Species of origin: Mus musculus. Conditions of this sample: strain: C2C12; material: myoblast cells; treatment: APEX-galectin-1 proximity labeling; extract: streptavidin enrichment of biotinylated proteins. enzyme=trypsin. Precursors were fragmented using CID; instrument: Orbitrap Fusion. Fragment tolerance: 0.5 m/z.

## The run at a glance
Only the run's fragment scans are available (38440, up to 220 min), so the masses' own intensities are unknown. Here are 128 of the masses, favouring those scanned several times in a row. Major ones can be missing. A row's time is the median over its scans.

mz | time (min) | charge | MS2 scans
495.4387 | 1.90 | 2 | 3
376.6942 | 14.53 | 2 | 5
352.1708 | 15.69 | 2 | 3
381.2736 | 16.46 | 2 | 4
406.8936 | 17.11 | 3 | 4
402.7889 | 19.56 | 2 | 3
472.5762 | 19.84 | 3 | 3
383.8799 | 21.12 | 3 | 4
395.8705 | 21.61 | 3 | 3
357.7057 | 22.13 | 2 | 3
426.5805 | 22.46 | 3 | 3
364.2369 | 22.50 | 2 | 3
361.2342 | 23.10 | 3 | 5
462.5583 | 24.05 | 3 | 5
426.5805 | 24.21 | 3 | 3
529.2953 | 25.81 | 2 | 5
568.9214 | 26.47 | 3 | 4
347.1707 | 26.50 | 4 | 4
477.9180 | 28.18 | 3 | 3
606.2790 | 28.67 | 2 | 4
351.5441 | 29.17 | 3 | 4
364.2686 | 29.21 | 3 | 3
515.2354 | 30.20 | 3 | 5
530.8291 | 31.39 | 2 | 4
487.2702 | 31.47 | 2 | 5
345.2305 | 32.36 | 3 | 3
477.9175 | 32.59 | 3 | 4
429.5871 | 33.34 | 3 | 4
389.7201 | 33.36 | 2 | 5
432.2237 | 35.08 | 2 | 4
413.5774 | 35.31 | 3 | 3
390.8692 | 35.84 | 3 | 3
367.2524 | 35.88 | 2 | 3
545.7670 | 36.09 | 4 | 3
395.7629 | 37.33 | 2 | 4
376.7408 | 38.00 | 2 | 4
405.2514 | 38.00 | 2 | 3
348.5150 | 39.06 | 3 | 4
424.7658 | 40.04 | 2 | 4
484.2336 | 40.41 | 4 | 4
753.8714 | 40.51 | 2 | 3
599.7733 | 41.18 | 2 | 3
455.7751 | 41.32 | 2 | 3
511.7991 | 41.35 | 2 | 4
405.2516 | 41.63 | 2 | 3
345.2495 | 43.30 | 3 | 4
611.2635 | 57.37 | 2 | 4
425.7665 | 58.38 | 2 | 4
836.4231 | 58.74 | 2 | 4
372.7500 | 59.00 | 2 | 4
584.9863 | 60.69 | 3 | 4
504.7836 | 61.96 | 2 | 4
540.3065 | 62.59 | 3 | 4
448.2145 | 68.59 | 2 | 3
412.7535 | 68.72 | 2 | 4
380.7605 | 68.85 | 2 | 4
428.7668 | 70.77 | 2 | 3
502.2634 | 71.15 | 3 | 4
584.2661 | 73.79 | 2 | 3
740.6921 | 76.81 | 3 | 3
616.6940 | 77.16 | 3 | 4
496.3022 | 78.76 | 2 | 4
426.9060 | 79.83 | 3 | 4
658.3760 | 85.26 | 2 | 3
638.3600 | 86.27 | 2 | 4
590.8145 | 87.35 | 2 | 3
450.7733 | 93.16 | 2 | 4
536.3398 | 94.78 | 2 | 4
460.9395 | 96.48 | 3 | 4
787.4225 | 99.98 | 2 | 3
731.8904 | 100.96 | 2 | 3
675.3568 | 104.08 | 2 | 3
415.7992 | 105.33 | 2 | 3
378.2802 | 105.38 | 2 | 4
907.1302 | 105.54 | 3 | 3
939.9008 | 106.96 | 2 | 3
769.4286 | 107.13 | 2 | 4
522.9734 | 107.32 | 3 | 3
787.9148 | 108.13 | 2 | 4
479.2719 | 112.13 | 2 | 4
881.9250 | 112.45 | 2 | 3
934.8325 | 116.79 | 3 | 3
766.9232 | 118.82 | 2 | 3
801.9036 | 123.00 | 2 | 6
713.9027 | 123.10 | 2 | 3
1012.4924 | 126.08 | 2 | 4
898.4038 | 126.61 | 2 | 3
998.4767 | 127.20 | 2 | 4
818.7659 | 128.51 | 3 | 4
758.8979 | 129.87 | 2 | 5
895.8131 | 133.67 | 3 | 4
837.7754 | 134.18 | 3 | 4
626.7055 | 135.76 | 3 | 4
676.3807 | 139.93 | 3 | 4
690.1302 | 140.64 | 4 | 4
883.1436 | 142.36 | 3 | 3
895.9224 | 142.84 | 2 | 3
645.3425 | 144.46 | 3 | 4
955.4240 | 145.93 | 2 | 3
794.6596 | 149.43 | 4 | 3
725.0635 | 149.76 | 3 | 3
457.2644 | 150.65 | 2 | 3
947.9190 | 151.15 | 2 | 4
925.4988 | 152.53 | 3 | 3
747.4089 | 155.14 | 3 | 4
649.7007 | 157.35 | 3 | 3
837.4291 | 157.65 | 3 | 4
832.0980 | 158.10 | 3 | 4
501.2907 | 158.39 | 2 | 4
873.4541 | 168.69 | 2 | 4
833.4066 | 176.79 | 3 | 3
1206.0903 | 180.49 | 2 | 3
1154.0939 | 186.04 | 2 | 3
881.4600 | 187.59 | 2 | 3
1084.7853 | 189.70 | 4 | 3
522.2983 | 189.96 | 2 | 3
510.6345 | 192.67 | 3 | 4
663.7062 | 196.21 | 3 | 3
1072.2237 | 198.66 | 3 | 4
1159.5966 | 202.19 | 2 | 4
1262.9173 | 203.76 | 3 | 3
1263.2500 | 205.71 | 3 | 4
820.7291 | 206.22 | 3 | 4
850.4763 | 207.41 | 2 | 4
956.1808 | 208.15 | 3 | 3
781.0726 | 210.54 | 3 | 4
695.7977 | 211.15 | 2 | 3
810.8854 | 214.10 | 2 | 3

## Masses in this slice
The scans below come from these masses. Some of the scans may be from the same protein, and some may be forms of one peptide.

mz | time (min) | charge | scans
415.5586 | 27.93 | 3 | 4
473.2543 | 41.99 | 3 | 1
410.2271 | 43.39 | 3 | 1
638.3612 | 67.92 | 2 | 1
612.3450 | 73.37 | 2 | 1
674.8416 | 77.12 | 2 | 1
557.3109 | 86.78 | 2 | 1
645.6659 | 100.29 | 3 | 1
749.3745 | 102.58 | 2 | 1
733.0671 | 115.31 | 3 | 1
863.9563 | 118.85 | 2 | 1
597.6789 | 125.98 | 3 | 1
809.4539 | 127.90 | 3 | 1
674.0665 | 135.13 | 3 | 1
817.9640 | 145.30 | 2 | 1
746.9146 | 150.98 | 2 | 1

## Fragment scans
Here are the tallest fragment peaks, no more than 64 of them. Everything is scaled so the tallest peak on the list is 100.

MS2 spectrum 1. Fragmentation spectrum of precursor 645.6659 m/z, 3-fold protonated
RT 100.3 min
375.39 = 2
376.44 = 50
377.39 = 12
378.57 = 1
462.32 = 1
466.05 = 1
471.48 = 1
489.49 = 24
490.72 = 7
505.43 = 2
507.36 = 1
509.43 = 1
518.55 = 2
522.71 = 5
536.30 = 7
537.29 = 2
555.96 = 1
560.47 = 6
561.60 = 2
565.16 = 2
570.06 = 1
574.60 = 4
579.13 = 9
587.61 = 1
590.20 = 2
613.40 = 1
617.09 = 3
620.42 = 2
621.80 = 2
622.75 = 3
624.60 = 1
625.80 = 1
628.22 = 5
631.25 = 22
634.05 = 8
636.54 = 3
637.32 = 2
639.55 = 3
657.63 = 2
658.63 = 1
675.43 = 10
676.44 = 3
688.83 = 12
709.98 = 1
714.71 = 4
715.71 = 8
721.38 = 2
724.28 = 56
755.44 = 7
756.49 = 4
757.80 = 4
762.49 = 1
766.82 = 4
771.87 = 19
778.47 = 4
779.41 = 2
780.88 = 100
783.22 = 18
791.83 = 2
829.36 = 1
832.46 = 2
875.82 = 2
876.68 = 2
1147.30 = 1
Best match: HQIQSYTC(cam)EIDALK(tmt) (confident)
Peak identities:
| m/z | ion |
|---|---|
| 376.44 | y_1 |
| 489.49 | y_2 |
| 560.47 | y_3 |
| 675.43 | y_4 |
| 590.20 | y_8++ |
| 574.60 | b_9++ |
| 631.25 | b_10++ |
| 724.28 | b_12++ |
| 377.39 | y_1 iso1 |
| 561.60 | y_3 iso1 |
| 676.44 | y_4 iso1 |

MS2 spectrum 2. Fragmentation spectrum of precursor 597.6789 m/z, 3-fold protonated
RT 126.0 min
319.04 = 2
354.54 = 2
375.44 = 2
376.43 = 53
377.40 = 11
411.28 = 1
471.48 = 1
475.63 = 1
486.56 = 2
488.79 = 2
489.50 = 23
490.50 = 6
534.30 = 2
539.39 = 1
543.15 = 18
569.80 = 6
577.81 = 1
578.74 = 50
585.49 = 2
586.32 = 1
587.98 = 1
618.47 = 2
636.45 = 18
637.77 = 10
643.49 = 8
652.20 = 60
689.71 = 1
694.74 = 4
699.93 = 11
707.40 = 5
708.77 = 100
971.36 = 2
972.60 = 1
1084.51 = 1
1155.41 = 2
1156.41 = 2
Best match: RIESLNEEIAFLK(tmt) (confident)
Peak identities:
| m/z | ion |
|---|---|
| 376.43 | y_1 |
| 489.50 | y_2 |
| 636.45 | y_3 |
| 319.04 | y_3++ |
| 707.40 | y_4 |
| 971.36 | b_8 |
| 543.15 | b_9++ |
| 1155.41 | b_10 |
| 578.74 | b_10++ |
| 652.20 | b_11++ |
| 708.77 | b_12++ |
| 377.40 | y_1 iso1 |
| 490.50 | y_2 iso1 |
| 1156.41 | b_10 iso1 |

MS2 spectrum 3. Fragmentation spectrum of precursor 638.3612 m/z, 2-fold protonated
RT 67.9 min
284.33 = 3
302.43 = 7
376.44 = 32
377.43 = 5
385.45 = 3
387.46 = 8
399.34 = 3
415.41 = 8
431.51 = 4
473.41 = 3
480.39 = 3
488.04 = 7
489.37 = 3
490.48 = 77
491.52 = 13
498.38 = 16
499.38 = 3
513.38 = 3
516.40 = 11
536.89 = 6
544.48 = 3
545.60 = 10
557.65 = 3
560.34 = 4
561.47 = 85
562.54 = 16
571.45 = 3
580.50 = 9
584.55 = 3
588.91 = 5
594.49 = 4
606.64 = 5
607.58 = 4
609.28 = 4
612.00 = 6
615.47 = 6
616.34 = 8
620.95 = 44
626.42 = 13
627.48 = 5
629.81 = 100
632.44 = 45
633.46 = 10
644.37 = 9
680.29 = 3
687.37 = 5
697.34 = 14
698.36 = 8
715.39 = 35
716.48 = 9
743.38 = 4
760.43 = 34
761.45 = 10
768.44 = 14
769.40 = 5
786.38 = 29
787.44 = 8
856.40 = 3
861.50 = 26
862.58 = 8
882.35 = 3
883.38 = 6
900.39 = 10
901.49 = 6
Best match: VSDLTQAANK(tmt) (confident)
Peak identities:
| m/z | ion |
|---|---|
| 376.44 | y_1 |
| 490.48 | y_2 |
| 561.47 | y_3 |
| 632.44 | y_4 |
| 760.43 | y_5 |
| 861.50 | y_6 |
| 545.60 | y_8++ |
| 415.41 | b_4 |
| 516.40 | b_5 |
| 644.37 | b_6 |
| 715.39 | b_7 |
| 786.38 | b_8 |
| 900.39 | b_9 |
| 473.41 | y_2-NH3 |
| 615.47 | y_4-NH3 |
| 498.38 | b_5-H2O |
| 626.42 | b_6-H2O |
| 697.34 | b_7-H2O |
| 768.44 | b_8-H2O |
| 883.38 | b_9-NH3 |
| 616.34 | a_6 |
| 629.81 | prec-H2O++ |
| 377.43 | y_1 iso1 |
| 491.52 | y_2 iso1 |
| 499.38 | b_5-H2O iso1 |
| 562.54 | y_3 iso1 |
| 633.46 | y_4 iso1 |
| 716.48 | b_7 iso1 |
| 761.45 | y_5 iso1 |
| 787.44 | b_8 iso1 |
| 862.58 | y_6 iso1 |
| 901.49 | b_9 iso1 |

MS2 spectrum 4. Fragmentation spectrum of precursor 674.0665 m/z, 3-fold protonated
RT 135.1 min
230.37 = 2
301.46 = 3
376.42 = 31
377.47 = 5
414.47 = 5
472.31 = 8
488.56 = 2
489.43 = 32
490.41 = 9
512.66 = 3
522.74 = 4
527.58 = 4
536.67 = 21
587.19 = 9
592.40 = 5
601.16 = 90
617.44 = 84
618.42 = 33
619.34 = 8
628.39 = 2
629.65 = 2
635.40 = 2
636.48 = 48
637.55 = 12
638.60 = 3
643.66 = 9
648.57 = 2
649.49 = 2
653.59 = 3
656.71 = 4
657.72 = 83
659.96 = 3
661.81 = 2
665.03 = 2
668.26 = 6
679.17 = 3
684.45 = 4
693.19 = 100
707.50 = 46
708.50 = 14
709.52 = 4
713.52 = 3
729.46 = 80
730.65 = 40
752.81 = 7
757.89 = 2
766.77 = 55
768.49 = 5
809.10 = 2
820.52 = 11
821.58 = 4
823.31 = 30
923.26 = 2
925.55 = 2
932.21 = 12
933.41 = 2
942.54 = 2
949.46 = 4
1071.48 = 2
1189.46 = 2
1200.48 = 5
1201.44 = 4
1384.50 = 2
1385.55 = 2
Relative to scan 2, the neutral mass is about 229.16 Da heavier. Recurring here: scan 2's y_1, y_2, y_3 and y_4. Shifted by that mass, divided by the ion's charge: scan 2's b_9++ to 657.72, b_10++ to 693.19, b_11++ to 766.77, b_12++ to 823.31.
Best match: (tmt)-RIESLNEEIAFLK(tmt) (confident)
Peak identities:
| m/z | ion |
|---|---|
| 376.42 | y_1 |
| 489.43 | y_2 |
| 636.48 | y_3 |
| 707.50 | y_4 |
| 820.52 | y_5 |
| 653.59 | y_9++ |
| 628.39 | b_3 |
| 942.54 | b_6 |
| 536.67 | b_7++ |
| 601.16 | b_8++ |
| 657.72 | b_9++ |
| 693.19 | b_10++ |
| 766.77 | b_11++ |
| 823.31 | b_12++ |
| 925.55 | b_6-NH3 |
| 648.57 | b_9-H2O++ |
| 668.26 | prec-H2O+++ |
| 377.47 | y_1 iso1 |
| 490.41 | y_2 iso1 |
| 637.55 | y_3 iso1 |
| 708.50 | y_4 iso1 |
| 821.58 | y_5 iso1 |

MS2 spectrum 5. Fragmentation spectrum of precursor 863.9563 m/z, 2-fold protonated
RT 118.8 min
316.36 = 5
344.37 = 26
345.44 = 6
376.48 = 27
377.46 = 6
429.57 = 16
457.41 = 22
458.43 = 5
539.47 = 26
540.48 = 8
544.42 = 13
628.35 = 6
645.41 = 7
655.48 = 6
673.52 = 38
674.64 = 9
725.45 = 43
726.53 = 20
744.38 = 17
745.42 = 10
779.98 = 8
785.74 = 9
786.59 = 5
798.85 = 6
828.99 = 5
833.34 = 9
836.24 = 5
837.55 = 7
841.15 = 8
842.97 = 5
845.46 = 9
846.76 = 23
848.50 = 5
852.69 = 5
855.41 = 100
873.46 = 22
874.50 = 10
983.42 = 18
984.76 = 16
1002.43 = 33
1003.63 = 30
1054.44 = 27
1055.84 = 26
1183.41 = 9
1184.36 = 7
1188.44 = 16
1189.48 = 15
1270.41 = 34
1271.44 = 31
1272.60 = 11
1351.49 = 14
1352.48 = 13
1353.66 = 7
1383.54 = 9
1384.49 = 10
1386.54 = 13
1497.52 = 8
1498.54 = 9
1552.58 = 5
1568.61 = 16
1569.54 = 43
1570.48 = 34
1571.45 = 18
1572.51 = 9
Best match: (tmt)-NISEAEEWYK(tmt) (confident)
Peak identities:
| m/z | ion |
|---|---|
| 376.48 | y_1 |
| 539.47 | y_2 |
| 725.45 | y_3 |
| 983.42 | y_5 |
| 1054.44 | y_6 |
| 1183.41 | y_7 |
| 1270.41 | y_8 |
| 1383.54 | y_9 |
| 344.37 | b_1 |
| 457.41 | b_2 |
| 544.42 | b_3 |
| 673.52 | b_4 |
| 744.38 | b_5 |
| 873.46 | b_6 |
| 1002.43 | b_7 |
| 1188.44 | b_8 |
| 1351.49 | b_9 |
| 837.55 | y_4-NH3 |
| 655.48 | b_4-H2O |
| 316.36 | a_1 |
| 645.41 | a_4 |
| 845.46 | a_6 |
| 377.46 | y_1 iso1 |
| 458.43 | b_2 iso1 |
| 540.48 | y_2 iso1 |
| 674.64 | b_4 iso1 |
| 726.53 | y_3 iso1 |
| 745.42 | b_5 iso1 |
| 874.50 | b_6 iso1 |
| 1184.36 | y_7 iso1 |
| 1271.44 | y_8 iso1 |
| 1352.48 | b_9 iso1 |

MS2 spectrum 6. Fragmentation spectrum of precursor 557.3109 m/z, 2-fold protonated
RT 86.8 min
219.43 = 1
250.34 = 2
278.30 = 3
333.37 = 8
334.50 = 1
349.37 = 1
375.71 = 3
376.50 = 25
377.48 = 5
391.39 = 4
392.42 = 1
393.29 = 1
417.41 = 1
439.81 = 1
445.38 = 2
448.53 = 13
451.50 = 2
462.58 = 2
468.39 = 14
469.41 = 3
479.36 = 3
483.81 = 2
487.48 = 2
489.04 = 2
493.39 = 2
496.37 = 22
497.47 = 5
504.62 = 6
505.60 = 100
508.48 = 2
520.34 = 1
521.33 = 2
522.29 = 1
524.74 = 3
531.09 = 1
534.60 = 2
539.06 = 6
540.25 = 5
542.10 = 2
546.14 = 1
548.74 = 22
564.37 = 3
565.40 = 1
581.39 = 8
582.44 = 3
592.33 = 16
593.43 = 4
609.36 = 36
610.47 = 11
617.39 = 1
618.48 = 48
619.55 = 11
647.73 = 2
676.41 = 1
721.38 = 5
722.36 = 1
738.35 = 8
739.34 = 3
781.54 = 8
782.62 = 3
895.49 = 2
Best match: FANYIEK(tmt) (confident)
Peak identities:
| m/z | ion |
|---|---|
| 376.50 | y_1 |
| 505.60 | y_2 |
| 618.48 | y_3 |
| 781.54 | y_4 |
| 391.39 | y_4++ |
| 895.49 | y_5 |
| 448.53 | y_5++ |
| 333.37 | b_3 |
| 496.37 | b_4 |
| 609.36 | b_5 |
| 738.35 | b_6 |
| 479.36 | b_4-NH3 |
| 592.33 | b_5-NH3 |
| 721.38 | b_6-NH3 |
| 468.39 | a_4 |
| 581.39 | a_5 |
| 548.74 | prec-H2O++ |
| 377.48 | y_1 iso1 |
| 497.47 | b_4 iso1 |
| 593.43 | b_5-NH3 iso1 |
| 610.47 | b_5 iso1 |
| 619.55 | y_3 iso1 |
| 722.36 | b_6-NH3 iso1 |
| 739.34 | b_6 iso1 |
| 782.62 | y_4 iso1 |

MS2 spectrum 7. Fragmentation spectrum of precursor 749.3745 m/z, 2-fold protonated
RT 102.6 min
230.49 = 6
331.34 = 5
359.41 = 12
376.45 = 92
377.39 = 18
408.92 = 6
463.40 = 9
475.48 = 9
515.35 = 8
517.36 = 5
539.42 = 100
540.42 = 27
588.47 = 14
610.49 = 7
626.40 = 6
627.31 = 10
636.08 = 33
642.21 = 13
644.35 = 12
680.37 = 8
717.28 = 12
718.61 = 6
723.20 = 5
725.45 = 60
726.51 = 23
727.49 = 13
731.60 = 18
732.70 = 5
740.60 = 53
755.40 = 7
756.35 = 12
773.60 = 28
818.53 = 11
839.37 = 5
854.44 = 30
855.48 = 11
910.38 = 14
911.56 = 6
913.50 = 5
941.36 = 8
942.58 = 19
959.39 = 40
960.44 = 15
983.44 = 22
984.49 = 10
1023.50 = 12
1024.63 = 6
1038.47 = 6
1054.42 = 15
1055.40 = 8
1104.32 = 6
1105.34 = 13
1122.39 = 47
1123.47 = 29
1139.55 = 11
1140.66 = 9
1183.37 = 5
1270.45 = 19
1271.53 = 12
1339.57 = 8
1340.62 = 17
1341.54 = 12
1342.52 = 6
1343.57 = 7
Compared with scan 5, the neutral mass is about 229.16 Da lighter. The peaks in common include scan 5's y_1, y_2, y_3, y_5, y_6, y_7 and y_8. Shifted by that mass: scan 5's b_5 to 515.35, b_6 to 644.35, b_8 to 959.39, b_9 to 1122.39.
Best match: NISEAEEWYK(tmt) (confident)
Peak identities:
| m/z | ion |
|---|---|
| 376.45 | y_1 |
| 539.42 | y_2 |
| 725.45 | y_3 |
| 854.44 | y_4 |
| 983.44 | y_5 |
| 1054.42 | y_6 |
| 1183.37 | y_7 |
| 1270.45 | y_8 |
| 636.08 | y_8++ |
| 515.35 | b_5 |
| 644.35 | b_6 |
| 959.39 | b_8 |
| 1122.39 | b_9 |
| 626.40 | b_6-H2O |
| 755.40 | b_7-H2O |
| 756.35 | b_7-NH3 |
| 941.36 | b_8-H2O |
| 1104.32 | b_9-H2O |
| 1105.34 | b_9-NH3 |
| 740.60 | prec-H2O++ |
| 377.39 | y_1 iso1 |
| 540.42 | y_2 iso1 |
| 726.51 | y_3 iso1 |
| 855.48 | y_4 iso1 |
| 960.44 | b_8 iso1 |
| 984.49 | y_5 iso1 |
| 1055.40 | y_6 iso1 |
| 1123.47 | b_9 iso1 |
| 1271.53 | y_8 iso1 |

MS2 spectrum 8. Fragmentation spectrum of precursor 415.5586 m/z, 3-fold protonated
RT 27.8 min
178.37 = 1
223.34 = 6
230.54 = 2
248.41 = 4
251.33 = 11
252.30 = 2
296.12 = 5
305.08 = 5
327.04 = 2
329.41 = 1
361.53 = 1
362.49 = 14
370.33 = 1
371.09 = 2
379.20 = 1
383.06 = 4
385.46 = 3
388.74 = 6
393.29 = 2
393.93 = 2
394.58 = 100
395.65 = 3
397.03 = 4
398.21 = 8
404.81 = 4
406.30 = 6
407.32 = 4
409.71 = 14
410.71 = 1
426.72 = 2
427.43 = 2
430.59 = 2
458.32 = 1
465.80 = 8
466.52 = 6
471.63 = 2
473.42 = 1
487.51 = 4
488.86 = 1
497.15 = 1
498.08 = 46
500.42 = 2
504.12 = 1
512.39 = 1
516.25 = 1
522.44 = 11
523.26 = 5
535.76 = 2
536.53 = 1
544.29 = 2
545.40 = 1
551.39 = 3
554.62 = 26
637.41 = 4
Best match: HLK(tmt)DEM(ox)AR (confident)
Peak identities:
| m/z | ion |
|---|---|
| 522.44 | y_4 |
| 637.41 | y_5 |
| 498.08 | y_6++ |
| 554.62 | y_7++ |
| 251.33 | b_2 |
| 362.49 | b_4++ |
| 223.34 | a_2 |
| 409.71 | prec-H2O+++ |
| 523.26 | y_4 iso1 |

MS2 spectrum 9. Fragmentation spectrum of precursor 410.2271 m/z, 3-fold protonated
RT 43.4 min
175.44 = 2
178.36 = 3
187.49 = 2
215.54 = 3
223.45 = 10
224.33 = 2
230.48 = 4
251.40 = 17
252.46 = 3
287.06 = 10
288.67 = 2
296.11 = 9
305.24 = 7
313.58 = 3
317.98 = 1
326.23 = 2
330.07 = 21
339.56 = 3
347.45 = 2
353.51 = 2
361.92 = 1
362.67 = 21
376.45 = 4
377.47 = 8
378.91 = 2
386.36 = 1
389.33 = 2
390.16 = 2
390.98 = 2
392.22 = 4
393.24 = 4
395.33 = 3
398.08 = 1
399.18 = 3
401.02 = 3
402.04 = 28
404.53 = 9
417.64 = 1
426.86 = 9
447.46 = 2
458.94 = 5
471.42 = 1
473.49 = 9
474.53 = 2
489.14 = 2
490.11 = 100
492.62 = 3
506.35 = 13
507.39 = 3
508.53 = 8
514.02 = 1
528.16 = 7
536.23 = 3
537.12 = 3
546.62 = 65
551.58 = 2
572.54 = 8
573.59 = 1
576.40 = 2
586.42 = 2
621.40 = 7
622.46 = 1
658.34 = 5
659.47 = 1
Compared with scan 8, the neutral mass is about 15.99 Da lighter. The peaks in common include scan 8's b_2 and b_4++. Shifted by that mass, divided by the ion's charge: scan 8's y_4 to 506.35, y_5 to 621.40, y_6++ to 490.11, y_7++ to 546.62.
Best match: HLK(tmt)DEMAR (confident)
Peak identities:
| m/z | ion |
|---|---|
| 377.47 | y_3 |
| 506.35 | y_4 |
| 621.40 | y_5 |
| 490.11 | y_6++ |
| 546.62 | y_7++ |
| 251.40 | b_2 |
| 362.67 | b_4++ |
| 426.86 | b_5++ |
| 223.45 | a_2 |
| 404.53 | prec-H2O+++ |
| 507.39 | y_4 iso1 |
| 622.46 | y_5 iso1 |

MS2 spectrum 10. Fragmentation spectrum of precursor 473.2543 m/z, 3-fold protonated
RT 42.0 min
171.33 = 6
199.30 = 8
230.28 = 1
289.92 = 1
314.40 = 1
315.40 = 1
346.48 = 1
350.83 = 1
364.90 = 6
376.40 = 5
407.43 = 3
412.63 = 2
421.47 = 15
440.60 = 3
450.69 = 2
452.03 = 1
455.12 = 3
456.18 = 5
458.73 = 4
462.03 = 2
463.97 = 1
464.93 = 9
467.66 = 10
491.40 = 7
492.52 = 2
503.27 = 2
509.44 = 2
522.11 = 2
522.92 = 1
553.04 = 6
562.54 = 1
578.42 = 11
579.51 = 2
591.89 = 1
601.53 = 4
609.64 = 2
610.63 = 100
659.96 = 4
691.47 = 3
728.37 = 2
Best match: VVDSDRPEGSK(tmt) (confident)
Peak identities:
| m/z | ion |
|---|---|
| 553.04 | y_8++ |
| 610.63 | y_9++ |
| 407.43 | y_9+++ |
| 659.96 | y_10++ |
| 199.30 | b_2 |
| 364.90 | y_5-H2O++ |
| 467.66 | prec-H2O+++ |

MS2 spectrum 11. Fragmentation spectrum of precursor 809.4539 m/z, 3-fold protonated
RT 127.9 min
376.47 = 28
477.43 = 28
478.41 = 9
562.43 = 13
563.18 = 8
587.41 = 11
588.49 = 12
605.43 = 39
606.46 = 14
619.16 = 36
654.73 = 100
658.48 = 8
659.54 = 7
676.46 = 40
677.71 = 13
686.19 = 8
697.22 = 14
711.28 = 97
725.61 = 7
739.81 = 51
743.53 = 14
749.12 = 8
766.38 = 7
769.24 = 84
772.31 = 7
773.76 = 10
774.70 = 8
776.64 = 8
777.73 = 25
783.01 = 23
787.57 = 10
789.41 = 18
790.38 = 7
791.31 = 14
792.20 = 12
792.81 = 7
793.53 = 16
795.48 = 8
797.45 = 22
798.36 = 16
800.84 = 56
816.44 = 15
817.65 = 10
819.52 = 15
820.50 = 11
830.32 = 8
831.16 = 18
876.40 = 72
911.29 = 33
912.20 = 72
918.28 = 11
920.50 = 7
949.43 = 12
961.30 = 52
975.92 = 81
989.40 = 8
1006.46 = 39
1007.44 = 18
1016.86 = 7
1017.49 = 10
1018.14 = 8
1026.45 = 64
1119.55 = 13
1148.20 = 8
Best match: (tmt)-LTVHEGQELALGC(cam)LAQTK(tmt) (confident)
Peak identities:
| m/z | ion |
|---|---|
| 376.47 | y_1 |
| 477.43 | y_2 |
| 605.43 | y_3 |
| 676.46 | y_4 |
| 789.41 | y_5 |
| 949.43 | y_6 |
| 1006.46 | y_7 |
| 1119.55 | y_8 |
| 562.43 | b_8++ |
| 619.16 | b_9++ |
| 654.73 | b_10++ |
| 711.28 | b_11++ |
| 739.81 | b_12++ |
| 819.52 | b_13++ |
| 876.40 | b_14++ |
| 911.29 | b_15++ |
| 975.92 | b_16++ |
| 1026.45 | b_17++ |
| 588.49 | y_3-NH3 |
| 658.48 | y_4-H2O |
| 478.41 | y_2 iso1 |
| 606.46 | y_3 iso1 |
| 790.38 | y_5 iso1 |
| 1007.44 | y_7 iso1 |

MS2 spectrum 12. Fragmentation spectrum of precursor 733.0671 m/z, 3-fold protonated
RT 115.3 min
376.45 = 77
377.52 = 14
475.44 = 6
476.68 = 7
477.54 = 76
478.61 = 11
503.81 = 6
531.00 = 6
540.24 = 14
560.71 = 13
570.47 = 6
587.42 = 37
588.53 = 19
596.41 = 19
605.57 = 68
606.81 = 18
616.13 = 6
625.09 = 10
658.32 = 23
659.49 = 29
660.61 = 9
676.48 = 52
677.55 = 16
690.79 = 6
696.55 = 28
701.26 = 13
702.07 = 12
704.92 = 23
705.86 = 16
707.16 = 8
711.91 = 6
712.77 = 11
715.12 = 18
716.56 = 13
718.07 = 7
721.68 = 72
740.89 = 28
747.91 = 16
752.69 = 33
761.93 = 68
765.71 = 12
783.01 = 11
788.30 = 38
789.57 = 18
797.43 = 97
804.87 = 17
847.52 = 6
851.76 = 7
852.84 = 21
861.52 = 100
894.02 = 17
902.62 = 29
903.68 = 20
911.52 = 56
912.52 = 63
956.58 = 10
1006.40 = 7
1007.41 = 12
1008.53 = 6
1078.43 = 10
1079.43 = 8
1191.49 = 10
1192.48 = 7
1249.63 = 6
Compared with scan 11, the neutral mass is about 229.16 Da lighter. Recurring here: scan 11's y_1, y_2, y_3, y_4 and y_5. Moved by the same mass, divided by the ion's charge: that scan's b_10++ to 540.24, b_12++ to 625.09, b_13++ to 704.92, b_17++ to 911.52.
Best match: LTVHEGQELALGC(cam)LAQTK(tmt) (confident)
Peak identities:
| m/z | ion |
|---|---|
| 376.45 | y_1 |
| 477.54 | y_2 |
| 605.57 | y_3 |
| 676.48 | y_4 |
| 789.57 | y_5 |
| 475.44 | y_6++ |
| 560.71 | y_8++ |
| 765.71 | b_7 |
| 540.24 | b_10++ |
| 625.09 | b_12++ |
| 704.92 | b_13++ |
| 911.52 | b_17++ |
| 659.49 | y_4-NH3 |
| 531.00 | b_10-H2O++ |
| 616.13 | b_12-H2O++ |
| 752.69 | b_14-H2O++ |
| 788.30 | b_15-H2O++ |
| 902.62 | b_17-H2O++ |
| 377.52 | y_1 iso1 |
| 478.61 | y_2 iso1 |
| 660.61 | y_4-NH3 iso1 |
| 677.55 | y_4 iso1 |

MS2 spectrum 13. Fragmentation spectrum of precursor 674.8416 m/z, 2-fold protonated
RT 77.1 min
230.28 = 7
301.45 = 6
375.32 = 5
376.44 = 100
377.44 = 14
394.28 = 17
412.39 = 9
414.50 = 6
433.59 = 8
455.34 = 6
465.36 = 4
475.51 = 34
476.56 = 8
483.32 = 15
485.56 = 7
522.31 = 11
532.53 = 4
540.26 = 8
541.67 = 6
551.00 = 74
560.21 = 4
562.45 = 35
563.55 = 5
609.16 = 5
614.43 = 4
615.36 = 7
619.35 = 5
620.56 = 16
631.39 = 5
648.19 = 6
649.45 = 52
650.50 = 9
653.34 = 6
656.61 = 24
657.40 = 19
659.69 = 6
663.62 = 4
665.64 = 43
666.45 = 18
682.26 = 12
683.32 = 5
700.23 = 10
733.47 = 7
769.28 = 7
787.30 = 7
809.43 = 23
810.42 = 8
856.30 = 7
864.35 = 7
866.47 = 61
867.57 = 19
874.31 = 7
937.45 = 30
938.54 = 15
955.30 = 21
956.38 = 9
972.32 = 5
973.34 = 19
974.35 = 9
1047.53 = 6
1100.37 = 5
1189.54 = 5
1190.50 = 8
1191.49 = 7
Best match: FTYAGC(cam)SSVK(tmt) (confident)
Peak identities:
| m/z | ion |
|---|---|
| 376.44 | y_1 |
| 475.51 | y_2 |
| 562.45 | y_3 |
| 649.45 | y_4 |
| 809.43 | y_5 |
| 866.47 | y_6 |
| 937.45 | y_7 |
| 551.00 | y_8++ |
| 412.39 | b_3 |
| 483.32 | b_4 |
| 540.26 | b_5 |
| 700.23 | b_6 |
| 787.30 | b_7 |
| 874.31 | b_8 |
| 973.34 | b_9 |
| 631.39 | y_4-H2O |
| 394.28 | b_3-H2O |
| 465.36 | b_4-H2O |
| 522.31 | b_5-H2O |
| 682.26 | b_6-H2O |
| 769.28 | b_7-H2O |
| 856.30 | b_8-H2O |
| 955.30 | b_9-H2O |
| 455.34 | a_4 |
| 665.64 | prec-H2O++ |
| 377.44 | y_1 iso1 |
| 476.56 | y_2 iso1 |
| 563.55 | y_3 iso1 |
| 650.50 | y_4 iso1 |
| 683.32 | b_6-H2O iso1 |
| 810.42 | y_5 iso1 |
| 867.57 | y_6 iso1 |
| 938.54 | y_7 iso1 |
| 956.38 | b_9-H2O iso1 |
| 974.35 | b_9 iso1 |

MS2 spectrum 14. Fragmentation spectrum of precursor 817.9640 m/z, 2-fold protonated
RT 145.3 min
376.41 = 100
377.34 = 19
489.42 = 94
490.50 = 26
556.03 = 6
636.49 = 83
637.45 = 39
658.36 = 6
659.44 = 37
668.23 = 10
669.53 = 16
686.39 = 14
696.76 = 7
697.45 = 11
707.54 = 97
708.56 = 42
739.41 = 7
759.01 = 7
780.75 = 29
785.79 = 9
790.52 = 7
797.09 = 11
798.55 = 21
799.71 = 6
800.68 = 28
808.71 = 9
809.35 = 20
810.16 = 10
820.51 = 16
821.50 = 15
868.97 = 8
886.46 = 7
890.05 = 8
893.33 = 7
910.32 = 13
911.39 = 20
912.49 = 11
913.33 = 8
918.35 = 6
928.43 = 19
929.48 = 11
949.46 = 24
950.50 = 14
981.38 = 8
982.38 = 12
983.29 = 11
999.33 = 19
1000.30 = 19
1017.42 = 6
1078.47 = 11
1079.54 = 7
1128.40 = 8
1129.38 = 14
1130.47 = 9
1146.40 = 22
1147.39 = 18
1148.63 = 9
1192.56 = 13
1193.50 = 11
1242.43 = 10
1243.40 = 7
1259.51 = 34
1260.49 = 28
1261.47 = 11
Against scan 2, the neutral mass is about 156.10 Da lighter. The peaks in common include that scan's y_1, y_2, y_3 and y_4. Shifted by that mass: scan 2's b_10 to 999.33 (b_9 here).
Best match: IESLNEEIAFLK(tmt) (confident)
Peak identities:
| m/z | ion |
|---|---|
| 376.41 | y_1 |
| 489.42 | y_2 |
| 636.49 | y_3 |
| 707.54 | y_4 |
| 820.51 | y_5 |
| 949.46 | y_6 |
| 1078.47 | y_7 |
| 1192.56 | y_8 |
| 696.76 | y_10++ |
| 686.39 | b_6 |
| 928.43 | b_8 |
| 999.33 | b_9 |
| 1146.40 | b_10 |
| 1259.51 | b_11 |
| 668.23 | b_6-H2O |
| 910.32 | b_8-H2O |
| 911.39 | b_8-NH3 |
| 981.38 | b_9-H2O |
| 982.38 | b_9-NH3 |
| 1128.40 | b_10-H2O |
| 658.36 | a_6 |
| 377.34 | y_1 iso1 |
| 490.50 | y_2 iso1 |
| 637.45 | y_3 iso1 |
| 708.56 | y_4 iso1 |
| 912.49 | b_8-NH3 iso1 |
| 929.48 | b_8 iso1 |
| 950.50 | y_6 iso1 |
| 1079.54 | y_7 iso1 |
| 1147.39 | b_10 iso1 |
| 1193.50 | y_8 iso1 |
| 1260.49 | b_11 iso1 |

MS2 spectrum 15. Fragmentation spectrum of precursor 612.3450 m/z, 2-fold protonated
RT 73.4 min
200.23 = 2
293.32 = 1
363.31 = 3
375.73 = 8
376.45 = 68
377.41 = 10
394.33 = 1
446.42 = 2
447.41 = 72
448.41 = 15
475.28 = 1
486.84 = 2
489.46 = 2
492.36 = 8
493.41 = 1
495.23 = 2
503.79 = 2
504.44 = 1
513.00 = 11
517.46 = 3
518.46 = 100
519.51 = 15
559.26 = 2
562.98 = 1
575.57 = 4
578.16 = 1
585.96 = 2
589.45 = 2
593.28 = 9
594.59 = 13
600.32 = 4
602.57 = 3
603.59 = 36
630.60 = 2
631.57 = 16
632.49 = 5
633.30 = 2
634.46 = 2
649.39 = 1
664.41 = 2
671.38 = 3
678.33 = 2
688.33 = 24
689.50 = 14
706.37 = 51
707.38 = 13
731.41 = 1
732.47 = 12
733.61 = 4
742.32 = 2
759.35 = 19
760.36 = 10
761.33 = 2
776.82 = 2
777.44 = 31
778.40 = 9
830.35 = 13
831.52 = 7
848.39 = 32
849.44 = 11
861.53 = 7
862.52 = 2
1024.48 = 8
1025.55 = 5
Best match: AQYETIAAK(tmt) (confident)
Peak identities:
| m/z | ion |
|---|---|
| 376.45 | y_1 |
| 447.41 | y_2 |
| 518.46 | y_3 |
| 631.57 | y_4 |
| 732.47 | y_5 |
| 861.53 | y_6 |
| 1024.48 | y_7 |
| 513.00 | y_7++ |
| 200.23 | b_2 |
| 363.31 | b_3 |
| 492.36 | b_4 |
| 593.28 | b_5 |
| 706.37 | b_6 |
| 777.44 | b_7 |
| 848.39 | b_8 |
| 688.33 | b_6-H2O |
| 759.35 | b_7-H2O |
| 830.35 | b_8-H2O |
| 678.33 | a_6 |
| 603.59 | prec-H2O++ |
| 377.41 | y_1 iso1 |
| 448.41 | y_2 iso1 |
| 493.41 | b_4 iso1 |
| 519.51 | y_3 iso1 |
| 632.49 | y_4 iso1 |
| 689.50 | b_6-H2O iso1 |
| 707.38 | b_6 iso1 |
| 733.61 | y_5 iso1 |
| 778.40 | b_7 iso1 |
| 849.44 | b_8 iso1 |
| 862.52 | y_6 iso1 |
| 1025.55 | y_7 iso1 |

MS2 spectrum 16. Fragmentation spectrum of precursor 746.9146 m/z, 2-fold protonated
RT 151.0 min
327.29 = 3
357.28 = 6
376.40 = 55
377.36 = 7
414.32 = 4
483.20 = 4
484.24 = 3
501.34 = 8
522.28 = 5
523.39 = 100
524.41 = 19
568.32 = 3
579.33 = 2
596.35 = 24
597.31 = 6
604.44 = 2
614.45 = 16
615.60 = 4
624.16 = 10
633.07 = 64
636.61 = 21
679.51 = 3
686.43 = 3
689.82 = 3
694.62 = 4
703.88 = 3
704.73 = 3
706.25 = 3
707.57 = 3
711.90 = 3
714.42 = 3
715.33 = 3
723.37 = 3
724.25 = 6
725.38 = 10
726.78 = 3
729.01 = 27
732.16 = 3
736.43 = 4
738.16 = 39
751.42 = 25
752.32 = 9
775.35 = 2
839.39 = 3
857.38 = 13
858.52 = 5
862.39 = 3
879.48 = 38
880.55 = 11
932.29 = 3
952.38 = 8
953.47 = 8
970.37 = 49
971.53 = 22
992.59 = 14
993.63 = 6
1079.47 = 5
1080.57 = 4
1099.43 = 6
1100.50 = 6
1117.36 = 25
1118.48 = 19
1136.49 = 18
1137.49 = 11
Best match: DIQGSLQDIFK(tmt) (confident)
Peak identities:
| m/z | ion |
|---|---|
| 376.40 | y_1 |
| 523.39 | y_2 |
| 636.61 | y_3 |
| 751.42 | y_4 |
| 879.48 | y_5 |
| 992.59 | y_6 |
| 1136.49 | y_8 |
| 633.07 | y_9++ |
| 357.28 | b_3 |
| 414.32 | b_4 |
| 501.34 | b_5 |
| 614.45 | b_6 |
| 857.38 | b_8 |
| 970.37 | b_9 |
| 1117.36 | b_10 |
| 862.39 | y_5-NH3 |
| 483.20 | b_5-H2O |
| 596.35 | b_6-H2O |
| 724.25 | b_7-H2O |
| 725.38 | b_7-NH3 |
| 839.39 | b_8-H2O |
| 952.38 | b_9-H2O |
| 1099.43 | b_10-H2O |
| 714.42 | a_7 |
| 738.16 | prec-H2O++ |
| 377.36 | y_1 iso1 |
| 524.41 | y_2 iso1 |
| 615.60 | b_6 iso1 |
| 752.32 | y_4 iso1 |
| 858.52 | b_8 iso1 |
| 880.55 | y_5 iso1 |
| 971.53 | b_9 iso1 |
| 993.63 | y_6 iso1 |
| 1118.48 | b_10 iso1 |
| 1137.49 | y_8 iso1 |

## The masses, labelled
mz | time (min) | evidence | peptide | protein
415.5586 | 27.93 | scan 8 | HLK(tmt)DEM(ox)AR | Des
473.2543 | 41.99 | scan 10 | VVDSDRPEGSK(tmt) | Cdh13
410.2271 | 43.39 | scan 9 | HLK(tmt)DEMAR | Des
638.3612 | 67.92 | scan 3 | VSDLTQAANK(tmt) | Des
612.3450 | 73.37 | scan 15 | AQYETIAAK(tmt) | Des
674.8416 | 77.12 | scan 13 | FTYAGC(cam)SSVK(tmt) | Ccn1
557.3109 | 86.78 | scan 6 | FANYIEK(tmt) | Des
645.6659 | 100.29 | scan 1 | HQIQSYTC(cam)EIDALK(tmt) | Des
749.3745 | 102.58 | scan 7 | NISEAEEWYK(tmt) | Des
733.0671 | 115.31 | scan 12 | LTVHEGQELALGC(cam)LAQTK(tmt) | Igsf8
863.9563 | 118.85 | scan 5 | (tmt)-NISEAEEWYK(tmt) | Des
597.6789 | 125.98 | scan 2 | RIESLNEEIAFLK(tmt) | Des
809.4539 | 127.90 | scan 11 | (tmt)-LTVHEGQELALGC(cam)LAQTK(tmt) | Igsf8
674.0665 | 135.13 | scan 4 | (tmt)-RIESLNEEIAFLK(tmt) | Des
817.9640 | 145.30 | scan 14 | IESLNEEIAFLK(tmt) | Des
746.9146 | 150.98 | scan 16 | DIQGSLQDIFK(tmt) | Cdh13

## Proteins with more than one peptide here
- Scans 1, 2, 3, 4, 5, 6, 7, 8, 9, 14 and 15: 8 peptides of Desmin (Des, P31001). These scans cover residues 118-124, 227-239, 278-296, 299-308, 325-338 and 375-382 of its 469 residues.
- Scans 10 and 16: 2 peptides of Cadherin-13 (Cdh13, Q9WTR5). These scans cover residues 116-126 and 162-172 of its 714 residues.